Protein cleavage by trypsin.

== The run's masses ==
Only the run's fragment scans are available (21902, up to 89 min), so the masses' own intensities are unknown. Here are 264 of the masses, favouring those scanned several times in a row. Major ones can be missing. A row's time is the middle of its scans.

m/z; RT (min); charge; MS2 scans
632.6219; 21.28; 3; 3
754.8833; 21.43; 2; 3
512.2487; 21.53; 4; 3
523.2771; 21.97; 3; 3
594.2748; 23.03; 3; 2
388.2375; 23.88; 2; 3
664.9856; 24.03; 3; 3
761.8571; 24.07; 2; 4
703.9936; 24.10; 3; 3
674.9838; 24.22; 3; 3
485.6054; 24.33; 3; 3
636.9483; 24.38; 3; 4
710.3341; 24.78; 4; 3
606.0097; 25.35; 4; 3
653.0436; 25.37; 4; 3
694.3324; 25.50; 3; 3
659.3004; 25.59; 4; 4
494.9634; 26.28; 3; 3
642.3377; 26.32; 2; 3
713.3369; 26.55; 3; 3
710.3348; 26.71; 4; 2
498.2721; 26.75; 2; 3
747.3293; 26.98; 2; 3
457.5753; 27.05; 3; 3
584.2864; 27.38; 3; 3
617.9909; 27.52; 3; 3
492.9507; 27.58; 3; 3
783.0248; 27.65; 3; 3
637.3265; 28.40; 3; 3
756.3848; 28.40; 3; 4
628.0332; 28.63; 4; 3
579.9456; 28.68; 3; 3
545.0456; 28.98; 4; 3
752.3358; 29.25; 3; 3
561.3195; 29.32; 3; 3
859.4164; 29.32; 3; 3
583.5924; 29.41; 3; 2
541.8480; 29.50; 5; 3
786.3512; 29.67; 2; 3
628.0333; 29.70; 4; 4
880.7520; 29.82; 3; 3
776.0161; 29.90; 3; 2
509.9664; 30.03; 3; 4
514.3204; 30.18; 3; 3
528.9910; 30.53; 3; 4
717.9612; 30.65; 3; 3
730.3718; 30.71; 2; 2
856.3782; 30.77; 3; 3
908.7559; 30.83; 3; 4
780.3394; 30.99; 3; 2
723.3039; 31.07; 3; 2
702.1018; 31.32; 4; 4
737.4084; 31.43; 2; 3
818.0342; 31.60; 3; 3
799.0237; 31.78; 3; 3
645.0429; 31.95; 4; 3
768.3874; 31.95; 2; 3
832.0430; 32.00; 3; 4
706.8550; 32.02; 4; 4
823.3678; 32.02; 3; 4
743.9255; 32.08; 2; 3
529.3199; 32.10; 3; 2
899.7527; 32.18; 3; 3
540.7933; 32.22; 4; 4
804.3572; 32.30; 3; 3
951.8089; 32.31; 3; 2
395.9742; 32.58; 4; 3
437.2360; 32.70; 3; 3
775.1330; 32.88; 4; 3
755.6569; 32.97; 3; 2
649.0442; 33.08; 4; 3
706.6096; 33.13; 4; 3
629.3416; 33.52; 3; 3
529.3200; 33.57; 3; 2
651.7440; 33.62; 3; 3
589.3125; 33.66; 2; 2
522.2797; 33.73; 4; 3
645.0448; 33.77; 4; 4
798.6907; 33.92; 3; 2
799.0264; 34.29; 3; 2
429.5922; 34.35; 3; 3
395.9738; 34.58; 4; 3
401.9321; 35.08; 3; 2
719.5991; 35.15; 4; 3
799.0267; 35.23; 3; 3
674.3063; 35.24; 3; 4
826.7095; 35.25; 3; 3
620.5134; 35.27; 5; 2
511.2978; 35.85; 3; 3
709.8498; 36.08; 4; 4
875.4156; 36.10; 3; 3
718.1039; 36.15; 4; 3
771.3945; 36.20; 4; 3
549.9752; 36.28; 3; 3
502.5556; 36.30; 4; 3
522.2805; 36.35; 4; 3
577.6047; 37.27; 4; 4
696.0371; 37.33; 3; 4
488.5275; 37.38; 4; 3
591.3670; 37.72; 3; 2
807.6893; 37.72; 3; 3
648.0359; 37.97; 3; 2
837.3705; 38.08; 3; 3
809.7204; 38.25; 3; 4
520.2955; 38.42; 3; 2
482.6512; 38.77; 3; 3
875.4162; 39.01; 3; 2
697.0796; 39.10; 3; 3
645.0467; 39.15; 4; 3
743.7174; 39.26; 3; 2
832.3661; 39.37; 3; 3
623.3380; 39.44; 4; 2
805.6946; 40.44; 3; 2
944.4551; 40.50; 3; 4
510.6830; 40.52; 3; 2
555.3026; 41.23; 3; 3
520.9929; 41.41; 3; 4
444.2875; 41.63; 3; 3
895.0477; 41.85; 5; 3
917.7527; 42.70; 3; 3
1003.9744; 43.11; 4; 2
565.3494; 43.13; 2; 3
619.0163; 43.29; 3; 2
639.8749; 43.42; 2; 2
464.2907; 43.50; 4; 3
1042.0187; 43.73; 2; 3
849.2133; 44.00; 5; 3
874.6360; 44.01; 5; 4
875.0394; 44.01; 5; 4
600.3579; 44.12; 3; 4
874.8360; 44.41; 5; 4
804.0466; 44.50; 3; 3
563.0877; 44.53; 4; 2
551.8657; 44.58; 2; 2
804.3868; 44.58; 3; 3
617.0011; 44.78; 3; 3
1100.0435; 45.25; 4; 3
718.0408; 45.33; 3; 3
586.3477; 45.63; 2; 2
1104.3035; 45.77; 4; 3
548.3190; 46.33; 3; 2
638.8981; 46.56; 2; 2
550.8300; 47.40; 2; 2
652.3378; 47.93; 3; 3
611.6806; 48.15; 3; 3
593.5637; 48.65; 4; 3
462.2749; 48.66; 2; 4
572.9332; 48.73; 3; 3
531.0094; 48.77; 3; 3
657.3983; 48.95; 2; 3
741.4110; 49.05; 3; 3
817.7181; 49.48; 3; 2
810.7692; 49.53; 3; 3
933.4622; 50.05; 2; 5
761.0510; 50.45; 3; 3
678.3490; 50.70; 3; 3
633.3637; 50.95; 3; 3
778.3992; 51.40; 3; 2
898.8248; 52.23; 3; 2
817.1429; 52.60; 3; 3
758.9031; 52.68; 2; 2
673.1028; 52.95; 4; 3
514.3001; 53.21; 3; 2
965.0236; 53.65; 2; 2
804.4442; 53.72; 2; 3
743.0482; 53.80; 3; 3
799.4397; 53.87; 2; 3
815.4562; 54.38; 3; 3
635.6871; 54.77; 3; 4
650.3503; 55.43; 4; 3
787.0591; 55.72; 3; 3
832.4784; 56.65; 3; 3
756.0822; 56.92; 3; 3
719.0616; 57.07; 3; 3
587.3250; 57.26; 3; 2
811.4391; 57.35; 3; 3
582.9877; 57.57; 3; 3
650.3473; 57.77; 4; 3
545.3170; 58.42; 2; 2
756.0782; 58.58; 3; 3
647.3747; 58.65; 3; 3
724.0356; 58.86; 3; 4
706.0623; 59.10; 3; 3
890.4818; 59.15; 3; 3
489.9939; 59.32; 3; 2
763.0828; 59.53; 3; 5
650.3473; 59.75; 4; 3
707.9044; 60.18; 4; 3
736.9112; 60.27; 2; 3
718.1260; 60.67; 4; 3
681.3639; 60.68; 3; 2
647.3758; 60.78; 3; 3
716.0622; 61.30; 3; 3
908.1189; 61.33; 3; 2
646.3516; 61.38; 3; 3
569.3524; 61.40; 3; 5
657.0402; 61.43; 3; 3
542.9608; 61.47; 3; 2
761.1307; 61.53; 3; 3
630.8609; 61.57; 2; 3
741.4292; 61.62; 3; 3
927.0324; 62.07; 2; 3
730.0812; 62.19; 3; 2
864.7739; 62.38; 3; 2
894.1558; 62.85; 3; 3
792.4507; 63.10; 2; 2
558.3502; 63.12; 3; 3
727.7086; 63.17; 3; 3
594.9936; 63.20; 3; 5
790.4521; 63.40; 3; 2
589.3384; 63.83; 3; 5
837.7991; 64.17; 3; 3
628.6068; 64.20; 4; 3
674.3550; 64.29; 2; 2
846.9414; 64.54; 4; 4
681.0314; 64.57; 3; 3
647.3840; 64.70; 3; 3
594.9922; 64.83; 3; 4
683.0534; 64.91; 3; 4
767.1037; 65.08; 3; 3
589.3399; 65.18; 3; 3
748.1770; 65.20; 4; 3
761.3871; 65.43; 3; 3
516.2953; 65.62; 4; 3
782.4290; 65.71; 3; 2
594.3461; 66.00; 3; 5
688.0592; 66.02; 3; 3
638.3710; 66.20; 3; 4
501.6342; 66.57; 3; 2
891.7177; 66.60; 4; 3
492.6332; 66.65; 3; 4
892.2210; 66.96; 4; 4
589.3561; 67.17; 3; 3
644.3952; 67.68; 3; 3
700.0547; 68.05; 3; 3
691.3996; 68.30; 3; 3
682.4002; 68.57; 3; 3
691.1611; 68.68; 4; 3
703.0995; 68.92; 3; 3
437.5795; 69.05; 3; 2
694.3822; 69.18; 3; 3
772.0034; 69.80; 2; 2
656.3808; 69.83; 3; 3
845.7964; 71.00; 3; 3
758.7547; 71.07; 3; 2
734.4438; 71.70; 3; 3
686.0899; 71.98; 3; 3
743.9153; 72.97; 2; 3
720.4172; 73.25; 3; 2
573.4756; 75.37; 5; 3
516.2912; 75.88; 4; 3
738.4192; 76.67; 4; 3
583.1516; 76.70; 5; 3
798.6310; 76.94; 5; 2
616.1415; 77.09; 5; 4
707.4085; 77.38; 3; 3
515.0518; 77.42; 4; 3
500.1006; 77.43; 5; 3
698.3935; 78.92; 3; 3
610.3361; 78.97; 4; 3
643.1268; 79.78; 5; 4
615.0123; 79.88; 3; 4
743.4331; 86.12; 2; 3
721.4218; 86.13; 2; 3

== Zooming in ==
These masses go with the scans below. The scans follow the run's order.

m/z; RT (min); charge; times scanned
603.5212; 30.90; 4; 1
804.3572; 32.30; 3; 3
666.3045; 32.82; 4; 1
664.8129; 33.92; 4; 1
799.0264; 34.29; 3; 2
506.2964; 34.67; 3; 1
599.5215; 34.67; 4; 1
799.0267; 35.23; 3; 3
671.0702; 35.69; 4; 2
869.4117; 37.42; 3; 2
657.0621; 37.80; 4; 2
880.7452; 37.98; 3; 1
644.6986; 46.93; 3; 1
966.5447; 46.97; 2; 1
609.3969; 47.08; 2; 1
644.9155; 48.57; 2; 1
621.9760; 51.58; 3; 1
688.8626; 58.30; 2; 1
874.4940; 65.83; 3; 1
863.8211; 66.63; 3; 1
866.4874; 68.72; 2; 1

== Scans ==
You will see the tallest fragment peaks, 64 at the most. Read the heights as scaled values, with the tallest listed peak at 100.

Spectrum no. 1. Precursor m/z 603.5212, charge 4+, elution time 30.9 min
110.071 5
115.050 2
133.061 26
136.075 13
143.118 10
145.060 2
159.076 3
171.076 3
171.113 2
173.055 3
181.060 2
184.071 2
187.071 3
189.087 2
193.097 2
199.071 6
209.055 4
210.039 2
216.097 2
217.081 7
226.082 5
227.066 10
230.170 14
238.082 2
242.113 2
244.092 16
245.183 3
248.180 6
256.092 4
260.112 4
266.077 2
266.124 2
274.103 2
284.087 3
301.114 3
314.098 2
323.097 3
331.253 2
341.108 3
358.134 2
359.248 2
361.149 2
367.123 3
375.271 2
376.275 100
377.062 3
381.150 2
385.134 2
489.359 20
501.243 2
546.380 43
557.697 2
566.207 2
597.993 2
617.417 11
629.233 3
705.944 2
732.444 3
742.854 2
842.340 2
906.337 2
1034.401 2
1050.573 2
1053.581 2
Top candidate: DQGGYTM(ox)HQDQEGDTDAGLK(tmt) (0.98)
Explained peaks: [(376.275, "y1 +K(tmt)"), (489.359, "y2 +L"), (245.183, "y2 2+"), (546.380, "y3 +G"), (617.417, "y4 +A"), (732.444, "y5 +D"), (244.092, "b2 +DQ"), (301.114, "b3 +G"), (358.134, "b4 +G"), (906.337, "b8"), (1034.401, "b9 +Q"), (359.248, "y1-NH3"), (226.082, "b2-H2O"), (227.066, "b2-NH3"), (284.087, "b3-NH3"), (341.108, "b4-NH3"), (842.340, "b8-CH4SO"), (566.207, "b10-H2O 2+"), (216.097, "a2"), (115.050, "GG internal"), (143.118, "GL-CO internal"), (145.060, "GD-CO internal"), (159.076, "EG-CO internal"), (171.113, "GL internal"), (173.055, "GD internal"), (187.071, "EG internal"), (189.087, "DT-CO internal"), (199.071, "DT-H2O internal"), (217.081, "DT internal"), (256.092, "GDT-H2O internal"), (266.124, "HQ internal"), (274.103, "GDT internal"), (381.150, "HQD internal"), (110.071, "H immonium"), (136.075, "Y immonium"), (230.170, "intact tag")]

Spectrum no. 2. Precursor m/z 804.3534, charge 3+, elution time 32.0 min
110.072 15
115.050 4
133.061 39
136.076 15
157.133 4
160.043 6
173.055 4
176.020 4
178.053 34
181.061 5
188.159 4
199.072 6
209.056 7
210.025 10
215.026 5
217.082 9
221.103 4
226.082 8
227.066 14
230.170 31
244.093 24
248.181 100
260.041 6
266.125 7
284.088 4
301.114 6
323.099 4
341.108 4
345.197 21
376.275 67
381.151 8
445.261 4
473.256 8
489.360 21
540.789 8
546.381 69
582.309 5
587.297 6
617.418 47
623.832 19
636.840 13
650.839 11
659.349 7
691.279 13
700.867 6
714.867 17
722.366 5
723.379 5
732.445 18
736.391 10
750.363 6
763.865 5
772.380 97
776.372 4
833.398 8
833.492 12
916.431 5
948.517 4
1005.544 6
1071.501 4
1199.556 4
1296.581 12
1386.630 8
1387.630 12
Same neutral mass as scan 1, in a different charge state. Recurring here: scan 1's b2, b3, y1, y2, y3, y4 and y5.
Top candidate: DQGGYTM(ox)HQDQEGDTDAGLK(tmt) (0.90)
Explained peaks: [(376.275, "y1 +K(tmt)"), (489.360, "y2 +L"), (546.381, "y3 +G"), (617.418, "y4 +A"), (732.445, "y5 +D"), (833.492, "y6 +T"), (948.517, "y7 +D"), (1005.544, "y8 +G"), (244.093, "b2 +DQ"), (301.114, "b3 +G"), (226.082, "b2-H2O"), (227.066, "b2-NH3"), (284.088, "b3-NH3"), (341.108, "b4-NH3"), (381.151, "HQD internal"), (110.072, "H immonium"), (136.076, "Y immonium"), (230.170, "intact tag")]

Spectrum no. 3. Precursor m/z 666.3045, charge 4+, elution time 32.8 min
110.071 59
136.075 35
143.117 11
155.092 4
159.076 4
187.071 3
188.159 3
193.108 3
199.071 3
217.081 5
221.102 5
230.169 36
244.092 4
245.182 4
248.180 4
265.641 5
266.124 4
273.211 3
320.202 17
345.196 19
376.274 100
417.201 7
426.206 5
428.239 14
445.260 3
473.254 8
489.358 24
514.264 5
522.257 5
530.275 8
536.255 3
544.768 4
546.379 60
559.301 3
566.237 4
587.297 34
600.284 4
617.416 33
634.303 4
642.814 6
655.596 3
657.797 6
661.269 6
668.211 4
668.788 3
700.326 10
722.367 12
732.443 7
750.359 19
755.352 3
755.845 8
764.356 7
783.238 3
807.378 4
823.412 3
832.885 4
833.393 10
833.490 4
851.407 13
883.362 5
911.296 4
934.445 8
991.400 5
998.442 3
Relative to scan 1, the neutral mass is about 251.13 Da heavier. Recurring here: that scan's y1, y2, y2 2+, y3, y4 and y5.
Top candidate: (tmt)-DQGGYTM(ox)HQDQEGDTDAGLK(tmt) and a sodium ion in place of a proton (+21.982 Da), position not fixed by the fragments (0.90)
Explained peaks: [(376.274, "y1 +K(tmt)"), (489.358, "y2 +L"), (245.182, "y2 2+"), (546.379, "y3 +G"), (617.416, "y4 +A"), (732.443, "y5 +D"), (833.490, "y6 +T"), (514.264, "y8 2+ +GD(na)"), (642.814, "y10 2+ +QE"), (700.326, "y11 2+ +D"), (764.356, "y12 2+ +Q"), (832.885, "y13 2+ +H"), (345.196, "b1 +(tmt)-D"), (473.254, "b2 +Q"), (530.275, "b3 +G"), (587.297, "b4 +G"), (750.359, "b5 +Y"), (851.407, "b6 +T"), (998.442, "b7 +M(ox)"), (634.303, "y10-NH3 2+"), (755.352, "y12-H2O 2+"), (755.845, "y12-NH3 2+"), (833.393, "b6-H2O"), (934.445, "b7-CH4SO"), (445.260, "a2"), (559.301, "a4"), (722.367, "a5"), (823.412, "a6"), (159.076, "EG-CO internal"), (187.071, "EG internal"), (199.071, "TD-H2O internal"), (217.081, "TD internal"), (244.092, "QD internal"), (266.124, "HQ internal"), (110.071, "H immonium"), (136.075, "Y immonium"), (230.169, "intact tag")]

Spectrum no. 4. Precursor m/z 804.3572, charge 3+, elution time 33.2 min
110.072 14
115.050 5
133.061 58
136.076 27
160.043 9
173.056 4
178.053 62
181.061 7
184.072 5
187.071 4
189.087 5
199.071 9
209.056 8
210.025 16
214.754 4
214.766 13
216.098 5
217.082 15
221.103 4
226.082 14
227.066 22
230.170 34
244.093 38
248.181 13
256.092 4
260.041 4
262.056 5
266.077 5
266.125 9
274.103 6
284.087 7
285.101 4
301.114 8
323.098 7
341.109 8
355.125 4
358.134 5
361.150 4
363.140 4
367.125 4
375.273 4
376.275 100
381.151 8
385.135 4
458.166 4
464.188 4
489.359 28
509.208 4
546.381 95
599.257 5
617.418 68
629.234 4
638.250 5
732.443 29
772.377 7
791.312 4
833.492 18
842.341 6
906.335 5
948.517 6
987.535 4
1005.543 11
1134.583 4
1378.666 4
The same neutral mass as scan 1, at another charge, but 2 min later. Shared peaks include that scan's b3, b4, b8, y1, y2, y3, y4 and y5.
Top candidate: DQGGYTM(ox)HQDQEGDTDAGLK(tmt) (0.98)
Explained peaks: [(376.275, "y1 +K(tmt)"), (489.359, "y2 +L"), (546.381, "y3 +G"), (617.418, "y4 +A"), (732.443, "y5 +D"), (833.492, "y6 +T"), (948.517, "y7 +D"), (1005.543, "y8 +G"), (1134.583, "y9 +E"), (244.093, "b2 +DQ"), (301.114, "b3 +G"), (358.134, "b4 +G"), (906.335, "b8"), (987.535, "y8-H2O"), (226.082, "b2-H2O"), (227.066, "b2-NH3"), (284.087, "b3-NH3"), (341.109, "b4-NH3"), (842.341, "b8-CH4SO"), (216.098, "a2"), (115.050, "GG internal"), (173.056, "GD internal"), (187.071, "EG internal"), (189.087, "DT-CO internal"), (199.071, "DT-H2O internal"), (217.082, "DT internal"), (256.092, "GDT-H2O internal"), (266.125, "HQ internal"), (274.103, "GDT internal"), (285.101, "M(ox)H internal"), (381.151, "HQD internal"), (509.208, "HQDQ internal"), (110.072, "H immonium"), (136.076, "Y immonium"), (230.170, "intact tag")]

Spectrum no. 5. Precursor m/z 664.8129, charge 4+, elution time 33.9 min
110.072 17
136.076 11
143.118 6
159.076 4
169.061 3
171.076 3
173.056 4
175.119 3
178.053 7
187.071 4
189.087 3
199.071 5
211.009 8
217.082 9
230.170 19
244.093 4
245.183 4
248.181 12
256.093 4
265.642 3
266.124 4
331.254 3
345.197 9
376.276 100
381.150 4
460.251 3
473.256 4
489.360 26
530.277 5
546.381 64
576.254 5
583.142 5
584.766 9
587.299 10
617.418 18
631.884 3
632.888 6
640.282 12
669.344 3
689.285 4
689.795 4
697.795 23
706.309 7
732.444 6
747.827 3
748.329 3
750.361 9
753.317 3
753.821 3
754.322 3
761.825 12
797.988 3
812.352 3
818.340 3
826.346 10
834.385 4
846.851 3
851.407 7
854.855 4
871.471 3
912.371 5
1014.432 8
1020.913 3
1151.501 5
Relative to scan 1, this peptide measures about 245.17 Da heavier. Shared peaks include scan 1's y1, y2, y2 2+, y3, y4 and y5. Moved by the same mass: scan 1's b8 to 1151.501.
Top candidate: (tmt)-DQGGYTM(diox)HQDQEGDTDAGLK(tmt) (0.90)
Explained peaks: [(376.276, "y1 +K(tmt)"), (489.360, "y2 +L"), (245.183, "y2 2+"), (546.381, "y3 +G"), (617.418, "y4 +A"), (732.444, "y5 +D"), (345.197, "b1 +(tmt)-D"), (473.256, "b2 +Q"), (530.277, "b3 +G"), (587.299, "b4 +G"), (750.361, "b5 +Y"), (851.407, "b6 +T"), (1014.432, "b7 +M(diox)"), (1151.501, "b8 +H"), (576.254, "b8 2+"), (640.282, "b9 2+ +Q"), (697.795, "b10 2+ +D"), (761.825, "b11 2+ +Q"), (826.346, "b12 2+ +E"), (854.855, "b13 2+ +G"), (912.371, "b14 2+ +D"), (834.385, "b6-NH3"), (689.285, "b10-NH3 2+"), (753.317, "b11-NH3 2+"), (159.076, "EG-CO internal"), (169.061, "EG-H2O internal"), (173.056, "GD internal"), (187.071, "EG internal"), (189.087, "DT-CO internal"), (199.071, "DT-H2O internal"), (217.082, "DT internal"), (244.093, "QD internal"), (266.124, "HQ internal"), (381.150, "HQD internal"), (110.072, "H immonium"), (136.076, "Y immonium"), (230.170, "intact tag"), (753.821, "b11-NH3 2+ 13C"), (754.322, "b11-NH3 2+ 13C2")]

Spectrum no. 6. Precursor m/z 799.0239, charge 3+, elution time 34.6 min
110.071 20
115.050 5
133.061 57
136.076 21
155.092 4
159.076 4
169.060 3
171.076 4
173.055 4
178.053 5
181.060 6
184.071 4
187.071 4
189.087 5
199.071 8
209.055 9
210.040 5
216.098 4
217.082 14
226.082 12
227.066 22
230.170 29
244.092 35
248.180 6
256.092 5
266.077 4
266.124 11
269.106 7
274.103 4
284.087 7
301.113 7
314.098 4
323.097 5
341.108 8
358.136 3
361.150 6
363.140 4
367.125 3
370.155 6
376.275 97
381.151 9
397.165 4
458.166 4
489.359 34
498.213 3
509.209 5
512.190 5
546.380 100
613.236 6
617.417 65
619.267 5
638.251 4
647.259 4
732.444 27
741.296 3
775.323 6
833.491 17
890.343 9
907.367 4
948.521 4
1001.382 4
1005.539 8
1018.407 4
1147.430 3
Relative to scan 2, this peptide measures about 15.99 Da lighter. Recurring here: scan 2's y1, y2, y3, y4, y5, y6, y7 and y8.
Top candidate: DQGGYTMHQDQEGDTDAGLK(tmt) (0.98)
Explained peaks: [(376.275, "y1 +K(tmt)"), (489.359, "y2 +L"), (546.380, "y3 +G"), (617.417, "y4 +A"), (732.444, "y5 +D"), (833.491, "y6 +T"), (948.521, "y7 +D"), (1005.539, "y8 +G"), (244.092, "b2 +DQ"), (301.113, "b3 +G"), (358.136, "b4 +G"), (890.343, "b8"), (1018.407, "b9 +Q"), (226.082, "b2-H2O"), (227.066, "b2-NH3"), (284.087, "b3-NH3"), (341.108, "b4-NH3"), (1001.382, "b9-NH3"), (216.098, "a2"), (115.050, "GG internal"), (159.076, "EG-CO internal"), (169.060, "EG-H2O internal"), (173.055, "GD internal"), (187.071, "EG internal"), (189.087, "DT-CO internal"), (199.071, "DT-H2O internal"), (217.082, "DT internal"), (256.092, "GDT-H2O internal"), (266.124, "HQ internal"), (269.106, "MH internal"), (274.103, "GDT internal"), (370.155, "TMH internal"), (381.151, "HQD internal"), (397.165, "MHQ internal"), (498.213, "TMHQ internal"), (509.209, "HQDQ internal"), (512.190, "MHQD internal"), (110.071, "H immonium"), (136.076, "Y immonium"), (230.170, "intact tag")]

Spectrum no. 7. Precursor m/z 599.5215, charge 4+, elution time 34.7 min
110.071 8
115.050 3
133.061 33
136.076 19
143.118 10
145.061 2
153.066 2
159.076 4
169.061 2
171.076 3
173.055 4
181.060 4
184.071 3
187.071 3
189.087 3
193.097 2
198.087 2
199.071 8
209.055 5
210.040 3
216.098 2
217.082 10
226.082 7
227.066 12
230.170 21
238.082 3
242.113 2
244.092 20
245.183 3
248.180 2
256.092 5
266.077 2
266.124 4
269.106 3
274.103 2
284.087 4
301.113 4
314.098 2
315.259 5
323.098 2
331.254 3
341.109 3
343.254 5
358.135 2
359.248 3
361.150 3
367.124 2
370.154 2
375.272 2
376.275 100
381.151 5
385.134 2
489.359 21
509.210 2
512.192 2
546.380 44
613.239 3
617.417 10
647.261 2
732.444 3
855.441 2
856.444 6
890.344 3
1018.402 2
The same neutral mass as scan 6, in a different charge state and at about the same time. Recurring here: that scan's b4, b8, b9, y1, y2, y3, y4 and y5.
Top candidate: DQGGYTMHQDQEGDTDAGLK(tmt) (0.99)
Explained peaks: [(376.275, "y1 +K(tmt)"), (489.359, "y2 +L"), (245.183, "y2 2+"), (546.380, "y3 +G"), (617.417, "y4 +A"), (732.444, "y5 +D"), (244.092, "b2 +DQ"), (301.113, "b3 +G"), (358.135, "b4 +G"), (890.344, "b8"), (1018.402, "b9 +Q"), (359.248, "y1-NH3"), (226.082, "b2-H2O"), (227.066, "b2-NH3"), (284.087, "b3-NH3"), (341.109, "b4-NH3"), (216.098, "a2"), (115.050, "GG internal"), (145.061, "GD-CO internal"), (159.076, "EG-CO internal"), (169.061, "EG-H2O internal"), (173.055, "GD internal"), (187.071, "EG internal"), (189.087, "DT-CO internal"), (199.071, "DT-H2O internal"), (217.082, "DT internal"), (256.092, "GDT-H2O internal"), (266.124, "HQ internal"), (269.106, "MH internal"), (274.103, "GDT internal"), (370.154, "TMH internal"), (381.151, "HQD internal"), (509.210, "HQDQ internal"), (512.192, "MHQD internal"), (110.071, "H immonium"), (136.076, "Y immonium"), (230.170, "intact tag")]

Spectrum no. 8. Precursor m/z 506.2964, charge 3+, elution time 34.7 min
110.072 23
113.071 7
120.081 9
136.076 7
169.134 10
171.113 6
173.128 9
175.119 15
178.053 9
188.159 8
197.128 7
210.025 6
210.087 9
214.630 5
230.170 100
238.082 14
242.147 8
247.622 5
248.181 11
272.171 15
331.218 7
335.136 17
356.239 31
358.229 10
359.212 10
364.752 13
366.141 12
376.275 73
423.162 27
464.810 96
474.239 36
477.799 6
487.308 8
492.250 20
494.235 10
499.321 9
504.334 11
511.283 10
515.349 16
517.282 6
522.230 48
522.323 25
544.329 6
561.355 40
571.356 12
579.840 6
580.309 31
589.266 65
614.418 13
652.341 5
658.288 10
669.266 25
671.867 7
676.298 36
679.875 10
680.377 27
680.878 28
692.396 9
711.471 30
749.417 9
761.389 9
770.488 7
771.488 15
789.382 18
Top candidate: (tmt)-EC(cam)NRK(tmt)VPR (0.45)
Explained peaks: [(175.119, "y1 +R"), (272.171, "y2 +P"), (364.752, "y4 2+ +K(tmt)V"), (579.840, "y7 2+ +C(cam)NR"), (359.212, "b1 +(tmt)-E"), (789.382, "b4 +C(cam)NR"), (711.471, "y4-NH3"), (356.239, "y4-NH3 2+"), (331.218, "a1"), (761.389, "a4"), (230.170, "intact tag")]

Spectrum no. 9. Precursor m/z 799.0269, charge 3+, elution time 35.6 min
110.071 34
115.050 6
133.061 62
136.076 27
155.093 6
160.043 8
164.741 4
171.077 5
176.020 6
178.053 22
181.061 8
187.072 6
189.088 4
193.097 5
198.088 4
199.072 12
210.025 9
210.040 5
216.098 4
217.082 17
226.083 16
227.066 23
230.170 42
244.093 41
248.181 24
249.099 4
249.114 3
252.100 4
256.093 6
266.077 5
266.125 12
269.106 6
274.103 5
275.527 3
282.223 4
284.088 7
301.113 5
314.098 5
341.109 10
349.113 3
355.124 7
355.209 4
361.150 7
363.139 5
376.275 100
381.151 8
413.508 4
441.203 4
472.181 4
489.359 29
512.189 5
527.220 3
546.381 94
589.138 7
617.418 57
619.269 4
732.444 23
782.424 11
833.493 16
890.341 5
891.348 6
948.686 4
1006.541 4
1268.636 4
The same neutral mass as scan 7, in a different charge state. Recurring here: scan 7's b2, b3, b8, y1, y2, y3, y4 and y5.
Top candidate: DQGGYTMHQDQEGDTDAGLK(tmt) (0.90)
Explained peaks: [(376.275, "y1 +K(tmt)"), (489.359, "y2 +L"), (546.381, "y3 +G"), (617.418, "y4 +A"), (732.444, "y5 +D"), (833.493, "y6 +T"), (244.093, "b2 +DQ"), (301.113, "b3 +G"), (890.341, "b8"), (226.083, "b2-H2O"), (227.066, "b2-NH3"), (284.088, "b3-NH3"), (341.109, "b4-NH3"), (216.098, "a2"), (115.050, "GG internal"), (187.072, "EG internal"), (189.088, "DT-CO internal"), (199.072, "DT-H2O internal"), (217.082, "DT internal"), (256.093, "GDT-H2O internal"), (266.125, "HQ internal"), (269.106, "MH internal"), (274.103, "GDT internal"), (381.151, "HQD internal"), (512.189, "MHQD internal"), (110.071, "H immonium"), (136.076, "Y immonium"), (230.170, "intact tag")]

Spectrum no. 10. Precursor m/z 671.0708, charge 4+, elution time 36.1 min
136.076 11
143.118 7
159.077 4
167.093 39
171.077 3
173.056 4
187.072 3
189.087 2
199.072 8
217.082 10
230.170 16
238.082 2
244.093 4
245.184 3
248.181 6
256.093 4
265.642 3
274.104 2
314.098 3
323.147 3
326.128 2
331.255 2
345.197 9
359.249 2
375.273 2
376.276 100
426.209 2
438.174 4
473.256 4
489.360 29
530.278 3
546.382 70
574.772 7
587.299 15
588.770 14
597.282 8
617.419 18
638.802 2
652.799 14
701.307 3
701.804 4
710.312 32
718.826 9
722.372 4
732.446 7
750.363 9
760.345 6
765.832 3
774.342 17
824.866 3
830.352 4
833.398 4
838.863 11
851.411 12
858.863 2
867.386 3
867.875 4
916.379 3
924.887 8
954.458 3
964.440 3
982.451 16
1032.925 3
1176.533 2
Relative to scan 9, the neutral mass is about 286.20 Da heavier. Recurring here: that scan's y1, y2, y3, y4 and y5. Moved by the same mass: that scan's b2 to 530.278 (b3 here), b3 to 587.299 (b4 here), b8 to 1176.533.
Top candidate: (tmt)-DQGGYTMH(cam)QDQEGDTDAGLK(tmt) (0.90)
Explained peaks: [(376.276, "y1 +K(tmt)"), (489.360, "y2 +L"), (245.184, "y2 2+"), (546.382, "y3 +G"), (617.419, "y4 +A"), (732.446, "y5 +D"), (345.197, "b1 +(tmt)-D"), (473.256, "b2 +Q"), (530.278, "b3 +G"), (587.299, "b4 +G"), (750.363, "b5 +Y"), (851.411, "b6 +T"), (982.451, "b7 +M"), (1176.533, "b8 +H(cam)"), (588.770, "b8 2+"), (652.799, "b9 2+ +Q"), (710.312, "b10 2+ +D"), (774.342, "b11 2+ +Q"), (838.863, "b12 2+ +E"), (924.887, "b14 2+ +GD"), (1032.925, "b16 2+ +TD"), (359.249, "y1-NH3"), (833.398, "b6-H2O"), (964.440, "b7-H2O"), (701.307, "b10-H2O 2+"), (701.804, "b10-NH3 2+"), (765.832, "b11-NH3 2+"), (830.352, "b12-NH3 2+"), (858.863, "b13-NH3 2+"), (916.379, "b14-NH3 2+"), (722.372, "a5"), (954.458, "a7"), (159.077, "EG-CO internal"), (173.056, "GD internal"), (187.072, "EG internal"), (189.087, "DT-CO internal"), (199.072, "DT-H2O internal"), (217.082, "DT internal"), (244.093, "QD internal"), (256.093, "GDT-H2O internal"), (274.104, "GDT internal"), (323.147, "H(cam)Q internal"), (326.128, "MH(cam) internal"), (438.174, "H(cam)QD internal"), (136.076, "Y immonium"), (230.170, "intact tag")]

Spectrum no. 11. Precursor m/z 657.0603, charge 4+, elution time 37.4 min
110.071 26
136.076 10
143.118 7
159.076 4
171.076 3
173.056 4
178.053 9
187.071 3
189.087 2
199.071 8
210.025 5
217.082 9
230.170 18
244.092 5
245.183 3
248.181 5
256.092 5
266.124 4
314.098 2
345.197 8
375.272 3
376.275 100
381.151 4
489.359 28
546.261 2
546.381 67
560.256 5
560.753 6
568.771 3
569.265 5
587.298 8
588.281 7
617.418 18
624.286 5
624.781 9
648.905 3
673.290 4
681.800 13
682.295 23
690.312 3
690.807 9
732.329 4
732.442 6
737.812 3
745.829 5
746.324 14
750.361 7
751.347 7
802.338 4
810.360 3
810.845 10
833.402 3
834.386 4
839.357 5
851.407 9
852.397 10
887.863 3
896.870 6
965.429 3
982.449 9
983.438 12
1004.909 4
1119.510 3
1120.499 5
Relative to scan 10, this peptide measures about 56.04 Da lighter. The peaks in common include that scan's b6, b7, y1, y2, y2 2+, y3, y4 and y5. Moved by the same mass, divided by the ion's charge: scan 10's b11 2+ to 746.324, b12 2+ to 810.845, b14 2+ to 896.870, b16 2+ to 1004.909.
Top candidate: (tmt)-DQGGYTMHQDQ(deam)EGDTDAGLK(tmt) (0.55); alternatively (tmt)-DQGGYTMHQ(deam)DQEGDTDAGLK(tmt) (0.25); alternatively (tmt)-DQ(deam)GGYTMHQDQEGDTDAGLK(tmt) (0.10)
Explained peaks (best match): [(376.275, "y1 +K(tmt)"), (489.359, "y2 +L"), (245.183, "y2 2+"), (546.381, "y3 +G"), (617.418, "y4 +A"), (732.442, "y5 +D"), (345.197, "b1 +(tmt)-D"), (587.298, "b4 +QGG"), (750.361, "b5 +Y"), (851.407, "b6 +T"), (982.449, "b7 +M"), (1119.510, "b8 +H"), (560.256, "b8 2+"), (624.286, "b9 2+ +Q"), (681.800, "b10 2+ +D"), (746.324, "b11 2+ +Q(deam)"), (810.845, "b12 2+ +E"), (839.357, "b13 2+ +G"), (896.870, "b14 2+ +D"), (1004.909, "b16 2+ +TD"), (833.402, "b6-H2O"), (834.386, "b6-NH3"), (965.429, "b7-NH3"), (673.290, "b10-NH3 2+"), (737.812, "b11-NH3 2+"), (887.863, "b14-H2O 2+"), (159.076, "EG-CO internal"), (173.056, "GD internal"), (187.071, "EG internal"), (189.087, "DT-CO internal"), (199.071, "DT-H2O internal"), (217.082, "DT internal"), (244.092, "QD internal"), (266.124, "HQ internal"), (381.151, "HQD internal"), (110.071, "H immonium"), (136.076, "Y immonium"), (230.170, "intact tag"), (560.753, "b8 2+ 13C")]

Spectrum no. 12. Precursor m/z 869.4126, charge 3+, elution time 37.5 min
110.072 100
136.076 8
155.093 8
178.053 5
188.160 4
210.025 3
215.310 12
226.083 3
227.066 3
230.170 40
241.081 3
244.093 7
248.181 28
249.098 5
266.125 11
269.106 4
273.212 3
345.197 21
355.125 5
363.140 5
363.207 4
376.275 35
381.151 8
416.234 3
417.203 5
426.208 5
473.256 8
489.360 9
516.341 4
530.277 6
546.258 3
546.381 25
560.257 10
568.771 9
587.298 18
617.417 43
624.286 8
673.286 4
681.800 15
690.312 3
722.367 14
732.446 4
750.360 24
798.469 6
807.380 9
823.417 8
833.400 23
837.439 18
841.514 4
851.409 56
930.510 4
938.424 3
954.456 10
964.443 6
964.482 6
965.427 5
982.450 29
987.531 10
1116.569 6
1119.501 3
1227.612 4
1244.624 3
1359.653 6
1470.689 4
Top candidate: (tmt)-DQGGYTMHQDQEGD(-h2o)TDAGLK(tmt) (0.45); alternatively (tmt)-DQGGYTMHQDQEGDT(-h2o)DAGLK(tmt) (0.40)
Explained peaks (best match): [(376.275, "y1 +K(tmt)"), (489.360, "y2 +L"), (546.381, "y3 +G"), (617.417, "y4 +A"), (732.446, "y5 +D"), (930.510, "y7 +D(-h2o)T"), (987.531, "y8 +G"), (1116.569, "y9 +E"), (1244.624, "y10 +Q"), (1359.653, "y11 +D"), (345.197, "b1 +(tmt)-D"), (473.256, "b2 +Q"), (530.277, "b3 +G"), (587.298, "b4 +G"), (750.360, "b5 +Y"), (851.409, "b6 +T"), (982.450, "b7 +M"), (1119.501, "b8 +H"), (560.257, "b8 2+"), (624.286, "b9 2+ +Q"), (681.800, "b10 2+ +D"), (1227.612, "y10-NH3"), (1470.689, "y12-NH3"), (833.400, "b6-H2O"), (964.443, "b7-H2O"), (965.427, "b7-NH3"), (673.286, "b10-NH3 2+"), (722.367, "a5"), (823.417, "a6"), (954.456, "a7"), (244.093, "QD internal"), (266.125, "HQ internal"), (269.106, "MH internal"), (381.151, "HQD internal"), (110.072, "H immonium"), (136.076, "Y immonium"), (230.170, "intact tag")]

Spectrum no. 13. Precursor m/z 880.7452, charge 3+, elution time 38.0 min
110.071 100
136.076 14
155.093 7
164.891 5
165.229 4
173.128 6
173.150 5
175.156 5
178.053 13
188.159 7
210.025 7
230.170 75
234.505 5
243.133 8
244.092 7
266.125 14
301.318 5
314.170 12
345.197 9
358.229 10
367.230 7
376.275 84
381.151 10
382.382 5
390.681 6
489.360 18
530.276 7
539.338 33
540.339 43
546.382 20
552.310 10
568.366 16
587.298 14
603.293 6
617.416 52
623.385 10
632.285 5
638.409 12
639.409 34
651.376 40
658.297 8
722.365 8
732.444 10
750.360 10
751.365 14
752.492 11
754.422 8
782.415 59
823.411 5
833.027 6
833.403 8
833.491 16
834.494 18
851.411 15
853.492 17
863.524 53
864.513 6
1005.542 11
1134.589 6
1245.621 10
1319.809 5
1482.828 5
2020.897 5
Compared with scan 1, this peptide measures about 229.16 Da heavier. The peaks in common include scan 1's y1, y2, y3, y4 and y5. Moved by the same mass: scan 1's b3 to 530.276, b4 to 587.298.
Top candidate: (tmt)-DQGGYTM(ox)HQDQEGDTDAGLK(tmt) (0.99)
Explained peaks: [(376.275, "y1 +K(tmt)"), (489.360, "y2 +L"), (546.382, "y3 +G"), (617.416, "y4 +A"), (732.444, "y5 +D"), (833.491, "y6 +T"), (1005.542, "y8 +GD"), (1134.589, "y9 +E"), (345.197, "b1 +(tmt)-D"), (530.276, "b3 +QG"), (587.298, "b4 +G"), (750.360, "b5 +Y"), (851.411, "b6 +T"), (632.285, "b9 2+ +M(ox)HQ"), (1245.621, "y10-NH3"), (833.403, "b6-H2O"), (722.365, "a5"), (823.411, "a6"), (244.092, "DAG internal"), (381.151, "HQD internal"), (110.071, "H immonium"), (136.076, "Y immonium"), (230.170, "intact tag")]

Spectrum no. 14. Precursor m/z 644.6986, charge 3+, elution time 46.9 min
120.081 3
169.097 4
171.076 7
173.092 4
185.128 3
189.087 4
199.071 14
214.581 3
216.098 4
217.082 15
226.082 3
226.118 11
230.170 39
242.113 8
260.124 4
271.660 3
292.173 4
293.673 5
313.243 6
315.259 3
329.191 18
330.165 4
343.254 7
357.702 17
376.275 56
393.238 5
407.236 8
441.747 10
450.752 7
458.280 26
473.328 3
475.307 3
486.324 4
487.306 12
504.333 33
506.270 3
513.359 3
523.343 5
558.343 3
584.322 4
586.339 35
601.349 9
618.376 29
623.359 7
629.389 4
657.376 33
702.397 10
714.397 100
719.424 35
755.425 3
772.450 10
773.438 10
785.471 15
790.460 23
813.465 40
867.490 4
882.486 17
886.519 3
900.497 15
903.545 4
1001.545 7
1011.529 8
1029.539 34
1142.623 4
Top candidate: (tmt)-LDQAGVSELATNQK(tmt) (0.99)
Explained peaks: [(376.275, "y1 +K(tmt)"), (504.333, "y2 +Q"), (618.376, "y3 +N"), (719.424, "y4 +T"), (790.460, "y5 +A"), (903.545, "y6 +L"), (343.254, "b1 +(tmt)-L"), (458.280, "b2 +D"), (586.339, "b3 +Q"), (657.376, "b4 +A"), (714.397, "b5 +G"), (813.465, "b6 +V"), (900.497, "b7 +S"), (1029.539, "b8 +E"), (1142.623, "b9 +L"), (486.324, "y2-H2O"), (487.306, "y2-NH3"), (601.349, "y3-NH3"), (702.397, "y4-NH3"), (772.450, "y5-H2O"), (773.438, "y5-NH3"), (886.519, "y6-NH3"), (882.486, "b7-H2O"), (1011.529, "b8-H2O"), (315.259, "a1"), (558.343, "a3"), (785.471, "a6"), (1001.545, "a8"), (173.092, "AT internal"), (185.128, "LA internal"), (189.087, "SE-CO internal"), (199.071, "SE-H2O internal"), (216.098, "TN internal"), (217.082, "SE internal"), (330.165, "SEL internal"), (230.170, "intact tag")]

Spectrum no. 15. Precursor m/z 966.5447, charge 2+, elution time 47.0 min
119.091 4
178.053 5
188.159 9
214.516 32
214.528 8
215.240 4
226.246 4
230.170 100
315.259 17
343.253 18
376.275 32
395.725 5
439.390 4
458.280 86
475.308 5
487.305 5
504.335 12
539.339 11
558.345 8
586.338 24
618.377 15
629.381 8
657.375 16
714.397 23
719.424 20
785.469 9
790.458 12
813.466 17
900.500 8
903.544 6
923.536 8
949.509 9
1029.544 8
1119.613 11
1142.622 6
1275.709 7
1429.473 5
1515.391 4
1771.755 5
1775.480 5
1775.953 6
Same neutral mass as scan 14, in a different charge state and at about the same time. Recurring here: scan 14's b8, b9, y1, y2, y3, y4, y5 and y6.
Top candidate: (tmt)-LDQAGVSELATNQK(tmt) (0.99)
Explained peaks: [(376.275, "y1 +K(tmt)"), (504.335, "y2 +Q"), (618.377, "y3 +N"), (719.424, "y4 +T"), (790.458, "y5 +A"), (903.544, "y6 +L"), (1119.613, "y8 +SE"), (1275.709, "y10 +GV"), (343.253, "b1 +(tmt)-L"), (458.280, "b2 +D"), (586.338, "b3 +Q"), (657.375, "b4 +A"), (714.397, "b5 +G"), (813.466, "b6 +V"), (900.500, "b7 +S"), (1029.544, "b8 +E"), (1142.622, "b9 +L"), (487.305, "y2-NH3"), (315.259, "a1"), (558.345, "a3"), (629.381, "a4"), (785.469, "a6"), (230.170, "intact tag")]

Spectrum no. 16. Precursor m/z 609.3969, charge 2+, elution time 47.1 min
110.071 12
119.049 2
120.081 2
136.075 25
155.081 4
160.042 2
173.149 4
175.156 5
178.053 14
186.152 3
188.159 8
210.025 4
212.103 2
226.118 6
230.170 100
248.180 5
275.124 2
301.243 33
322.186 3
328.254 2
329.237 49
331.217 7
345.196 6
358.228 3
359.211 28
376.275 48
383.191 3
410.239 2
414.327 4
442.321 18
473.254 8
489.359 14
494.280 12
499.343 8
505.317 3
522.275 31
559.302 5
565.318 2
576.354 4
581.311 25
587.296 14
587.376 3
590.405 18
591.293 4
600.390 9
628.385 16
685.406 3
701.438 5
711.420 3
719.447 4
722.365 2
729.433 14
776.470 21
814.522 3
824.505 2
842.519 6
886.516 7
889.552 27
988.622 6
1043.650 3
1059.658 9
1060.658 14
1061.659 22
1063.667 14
Top candidate: (tmt)-VLGETIK(tmt) (0.99)
Explained peaks: [(376.275, "y1 +K(tmt)"), (489.359, "y2 +I"), (590.405, "y3 +T"), (719.447, "y4 +E"), (776.470, "y5 +G"), (889.552, "y6 +L"), (329.237, "b1 +(tmt)-V"), (442.321, "b2 +L"), (499.343, "b3 +G"), (628.385, "b4 +E"), (729.433, "b5 +T"), (842.519, "b6 +I"), (701.438, "y4-H2O"), (711.420, "b5-H2O"), (824.505, "b6-H2O"), (301.243, "a1"), (414.327, "a2"), (814.522, "a6"), (600.390, "p-H2O 2+"), (230.170, "intact tag")]

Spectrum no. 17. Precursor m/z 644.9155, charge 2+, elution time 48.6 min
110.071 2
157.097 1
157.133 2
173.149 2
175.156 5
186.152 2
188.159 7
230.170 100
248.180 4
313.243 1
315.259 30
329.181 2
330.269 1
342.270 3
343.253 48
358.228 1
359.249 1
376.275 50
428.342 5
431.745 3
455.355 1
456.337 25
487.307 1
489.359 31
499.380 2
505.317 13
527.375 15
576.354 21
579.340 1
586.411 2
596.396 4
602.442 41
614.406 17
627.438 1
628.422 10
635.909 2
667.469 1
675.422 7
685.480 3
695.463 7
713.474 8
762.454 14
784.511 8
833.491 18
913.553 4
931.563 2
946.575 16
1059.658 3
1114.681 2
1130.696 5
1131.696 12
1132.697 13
Top candidate: (tmt)-IIASVAEK(tmt) (0.99)
Explained peaks: [(376.275, "y1 +K(tmt)"), (505.317, "y2 +E"), (576.354, "y3 +A"), (675.422, "y4 +V"), (762.454, "y5 +S"), (833.491, "y6 +A"), (946.575, "y7 +I"), (343.253, "b1 +(tmt)-I"), (456.337, "b2 +I"), (527.375, "b3 +A"), (614.406, "b4 +S"), (713.474, "b5 +V"), (784.511, "b6 +A"), (913.553, "b7 +E"), (359.249, "y1-NH3"), (487.307, "y2-H2O"), (596.396, "b4-H2O"), (695.463, "b5-H2O"), (315.259, "a1"), (428.342, "a2"), (499.380, "a3"), (586.411, "a4"), (685.480, "a5"), (635.909, "p-H2O 2+"), (329.181, "ASVA internal"), (230.170, "intact tag")]

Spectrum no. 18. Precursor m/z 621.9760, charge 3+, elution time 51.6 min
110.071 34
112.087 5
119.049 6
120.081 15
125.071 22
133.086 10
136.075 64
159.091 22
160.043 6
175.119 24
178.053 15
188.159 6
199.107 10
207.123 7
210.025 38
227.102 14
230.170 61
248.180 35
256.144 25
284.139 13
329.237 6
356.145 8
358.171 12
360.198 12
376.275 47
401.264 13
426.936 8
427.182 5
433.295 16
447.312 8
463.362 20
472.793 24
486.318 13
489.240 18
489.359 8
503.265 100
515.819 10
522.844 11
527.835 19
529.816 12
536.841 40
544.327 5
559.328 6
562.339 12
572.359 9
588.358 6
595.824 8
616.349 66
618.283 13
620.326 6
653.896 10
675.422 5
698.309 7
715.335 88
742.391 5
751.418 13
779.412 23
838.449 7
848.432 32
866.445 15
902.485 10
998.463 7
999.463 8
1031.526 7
Top candidate: (tmt)-TGDLYSPWPEEANR (0.99)
Explained peaks: [(175.119, "y1 +R"), (360.198, "y3 +AN"), (489.240, "y4 +E"), (618.283, "y5 +E"), (715.335, "y6 +P"), (358.171, "y6 2+"), (998.463, "y8 +PW"), (503.265, "b3 +(tmt)-TGD"), (616.349, "b4 +L"), (779.412, "b5 +Y"), (866.445, "b6 +S"), (698.309, "y6-NH3"), (848.432, "b6-H2O"), (588.358, "a4"), (751.418, "a5"), (838.449, "a6"), (199.107, "PE-CO internal"), (227.102, "PE internal"), (256.144, "PW-CO internal"), (284.139, "PW internal"), (356.145, "PEE internal"), (427.182, "PEEA internal"), (112.087, "R-NH3 immonium"), (136.075, "Y immonium"), (159.091, "W immonium"), (230.170, "intact tag"), (999.463, "y8 13C")]

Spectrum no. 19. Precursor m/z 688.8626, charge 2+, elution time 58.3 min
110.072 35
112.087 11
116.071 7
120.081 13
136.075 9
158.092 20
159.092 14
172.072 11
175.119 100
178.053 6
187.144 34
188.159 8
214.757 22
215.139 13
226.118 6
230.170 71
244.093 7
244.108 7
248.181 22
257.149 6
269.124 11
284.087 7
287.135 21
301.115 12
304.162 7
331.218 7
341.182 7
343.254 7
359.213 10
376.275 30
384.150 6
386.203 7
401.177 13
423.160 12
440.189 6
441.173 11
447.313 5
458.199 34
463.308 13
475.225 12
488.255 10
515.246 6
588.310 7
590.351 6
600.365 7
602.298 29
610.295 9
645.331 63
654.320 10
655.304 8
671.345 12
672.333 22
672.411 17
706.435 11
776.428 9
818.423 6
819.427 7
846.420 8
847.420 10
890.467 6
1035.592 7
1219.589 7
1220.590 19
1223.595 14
Top candidate: (tmt)-EENPFLGWR (0.95)
Explained peaks: [(175.119, "y1 +R"), (359.213, "b1 +(tmt)-E"), (488.255, "b2 +E"), (602.298, "b3 +N"), (846.420, "b5 +PF"), (158.092, "y1-NH3"), (331.218, "a1"), (818.423, "a5"), (112.087, "R-NH3 immonium"), (120.081, "F immonium"), (159.092, "W immonium"), (230.170, "intact tag")]

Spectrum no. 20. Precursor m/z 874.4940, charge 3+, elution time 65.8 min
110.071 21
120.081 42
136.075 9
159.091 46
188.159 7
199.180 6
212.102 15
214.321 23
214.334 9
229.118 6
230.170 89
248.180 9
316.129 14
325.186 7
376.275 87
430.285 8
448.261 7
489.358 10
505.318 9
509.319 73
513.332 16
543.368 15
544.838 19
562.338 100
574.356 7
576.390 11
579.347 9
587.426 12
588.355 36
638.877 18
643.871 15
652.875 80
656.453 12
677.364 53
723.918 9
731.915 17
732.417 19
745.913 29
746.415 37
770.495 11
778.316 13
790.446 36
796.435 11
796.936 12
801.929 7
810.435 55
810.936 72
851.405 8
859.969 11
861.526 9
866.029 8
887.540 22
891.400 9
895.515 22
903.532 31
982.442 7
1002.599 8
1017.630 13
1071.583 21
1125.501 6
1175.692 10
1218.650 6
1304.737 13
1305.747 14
Top candidate: (tmt)-K(tmt)LTTDASEWEVLLDGEK(tmt) (0.99)
Explained peaks: [(376.275, "y1 +K(tmt)"), (505.318, "y2 +E"), (562.338, "y3 +G"), (677.364, "y4 +D"), (790.446, "y5 +L"), (903.532, "y6 +L"), (1002.599, "y7 +V"), (587.426, "b1 +(tmt)-K(tmt)"), (1017.630, "b5"), (509.319, "b5 2+"), (544.838, "b6 2+ +A"), (1175.692, "b7 +S"), (588.355, "b7 2+"), (1304.737, "b8 +E"), (652.875, "b8 2+"), (745.913, "b9 2+ +W"), (810.435, "b10 2+ +E"), (859.969, "b11 2+ +V"), (579.347, "b7-H2O 2+"), (643.871, "b8-H2O 2+"), (801.929, "b10-NH3 2+"), (229.118, "EV internal"), (316.129, "EW internal"), (159.091, "W immonium"), (230.170, "intact tag"), (746.415, "b9 2+ 13C"), (810.936, "b10 2+ 13C"), (1305.747, "b8 13C")]

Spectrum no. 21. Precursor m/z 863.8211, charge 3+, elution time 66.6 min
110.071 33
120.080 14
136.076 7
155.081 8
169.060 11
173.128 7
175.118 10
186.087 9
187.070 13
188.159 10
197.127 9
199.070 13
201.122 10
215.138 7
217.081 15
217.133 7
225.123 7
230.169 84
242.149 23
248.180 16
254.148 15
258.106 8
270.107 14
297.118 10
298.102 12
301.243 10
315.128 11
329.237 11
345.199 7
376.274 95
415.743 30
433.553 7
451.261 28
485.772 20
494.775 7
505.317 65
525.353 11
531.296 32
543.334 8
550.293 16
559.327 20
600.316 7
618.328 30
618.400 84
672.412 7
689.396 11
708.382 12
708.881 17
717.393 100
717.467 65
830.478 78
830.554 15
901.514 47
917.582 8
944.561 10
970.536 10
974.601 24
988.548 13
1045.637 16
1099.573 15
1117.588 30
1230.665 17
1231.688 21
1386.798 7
Top candidate: (tmt)-VSDSVLASEIQGEAGSLVIEK(tmt) (0.99)
Explained peaks: [(376.274, "y1 +K(tmt)"), (505.317, "y2 +E"), (618.400, "y3 +I"), (717.467, "y4 +V"), (830.554, "y5 +L"), (917.582, "y6 +S"), (974.601, "y7 +G"), (1045.637, "y8 +A"), (329.237, "b1 +(tmt)-V"), (531.296, "b3 +SD"), (618.328, "b4 +S"), (717.393, "b5 +V"), (830.478, "b6 +L"), (901.514, "b7 +A"), (988.548, "b8 +S"), (1117.588, "b9 +E"), (1230.665, "b10 +I"), (600.316, "b4-H2O"), (970.536, "b8-H2O"), (1099.573, "b9-H2O"), (301.243, "a1"), (689.396, "a5"), (169.060, "GE-H2O internal"), (173.128, "SL-CO internal"), (186.087, "QG internal"), (187.070, "GE internal"), (199.070, "SE-H2O internal"), (201.122, "SL internal"), (217.081, "SE internal"), (242.149, "IQ internal"), (258.106, "GEA internal"), (297.118, "QGE-H2O internal"), (315.128, "QGE internal"), (230.169, "intact tag")]

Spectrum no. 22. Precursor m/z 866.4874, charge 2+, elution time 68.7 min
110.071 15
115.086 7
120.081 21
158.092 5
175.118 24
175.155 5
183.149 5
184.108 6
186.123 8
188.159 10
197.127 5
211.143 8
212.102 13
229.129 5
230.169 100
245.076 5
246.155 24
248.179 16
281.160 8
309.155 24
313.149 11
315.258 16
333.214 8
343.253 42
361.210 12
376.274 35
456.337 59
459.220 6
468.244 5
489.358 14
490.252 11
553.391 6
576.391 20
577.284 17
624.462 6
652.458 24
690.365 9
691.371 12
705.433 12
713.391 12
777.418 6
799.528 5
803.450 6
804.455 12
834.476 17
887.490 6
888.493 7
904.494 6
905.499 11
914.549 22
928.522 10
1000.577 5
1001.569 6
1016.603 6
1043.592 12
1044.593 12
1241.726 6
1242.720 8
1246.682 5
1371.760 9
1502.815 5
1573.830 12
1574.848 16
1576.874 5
Top candidate: (tmt)-MESLLTLPLAGEAR as its M+2 isotope (0.90)
Explained peaks: [(175.118, "y1 +R"), (246.155, "y2 +A"), (713.391, "y7"), (361.210, "b1 +(tmt)-M"), (490.252, "b2 +E"), (577.284, "b3 +S"), (690.365, "b4 +L"), (803.450, "b5 +L"), (904.494, "b6 +T"), (158.092, "y1-NH3"), (229.129, "y2-NH3"), (333.214, "a1"), (230.169, "intact tag"), (691.371, "b4 13C"), (804.455, "b5 13C"), (905.499, "b6 13C")]

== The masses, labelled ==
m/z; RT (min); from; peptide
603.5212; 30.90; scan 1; DQGGYTM(ox)HQDQEGDTDAGLK(tmt)
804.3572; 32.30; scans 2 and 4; DQGGYTM(ox)HQDQEGDTDAGLK(tmt)
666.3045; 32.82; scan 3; (tmt)-DQGGYTM(ox)HQDQEGDTDAGLK(tmt) with a sodium ion in place of a proton (+21.982 Da); the site is not settled
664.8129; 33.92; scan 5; (tmt)-DQGGYTM(diox)HQDQEGDTDAGLK(tmt)
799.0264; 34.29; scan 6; DQGGYTMHQDQEGDTDAGLK(tmt)
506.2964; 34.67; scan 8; (tmt)-EC(cam)NRK(tmt)VPR (only a guess)
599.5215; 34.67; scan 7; DQGGYTMHQDQEGDTDAGLK(tmt)
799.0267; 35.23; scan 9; DQGGYTMHQDQEGDTDAGLK(tmt)
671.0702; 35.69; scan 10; (tmt)-DQGGYTMH(cam)QDQEGDTDAGLK(tmt)
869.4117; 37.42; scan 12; (tmt)-DQGGYTMHQDQEGD(-h2o)TDAGLK(tmt) (site uncertain)
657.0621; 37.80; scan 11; (tmt)-DQGGYTMHQDQ(deam)EGDTDAGLK(tmt) (site uncertain)
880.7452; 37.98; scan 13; (tmt)-DQGGYTM(ox)HQDQEGDTDAGLK(tmt)
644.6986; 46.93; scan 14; (tmt)-LDQAGVSELATNQK(tmt)
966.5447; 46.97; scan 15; (tmt)-LDQAGVSELATNQK(tmt)
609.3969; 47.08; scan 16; (tmt)-VLGETIK(tmt)
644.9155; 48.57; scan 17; (tmt)-IIASVAEK(tmt)
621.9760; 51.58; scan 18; (tmt)-TGDLYSPWPEEANR
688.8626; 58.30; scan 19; (tmt)-EENPFLGWR
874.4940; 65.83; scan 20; (tmt)-K(tmt)LTTDASEWEVLLDGEK(tmt)
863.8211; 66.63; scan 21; (tmt)-VSDSVLASEIQGEAGSLVIEK(tmt)
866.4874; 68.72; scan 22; (tmt)-MESLLTLPLAGEAR as its M+2 isotope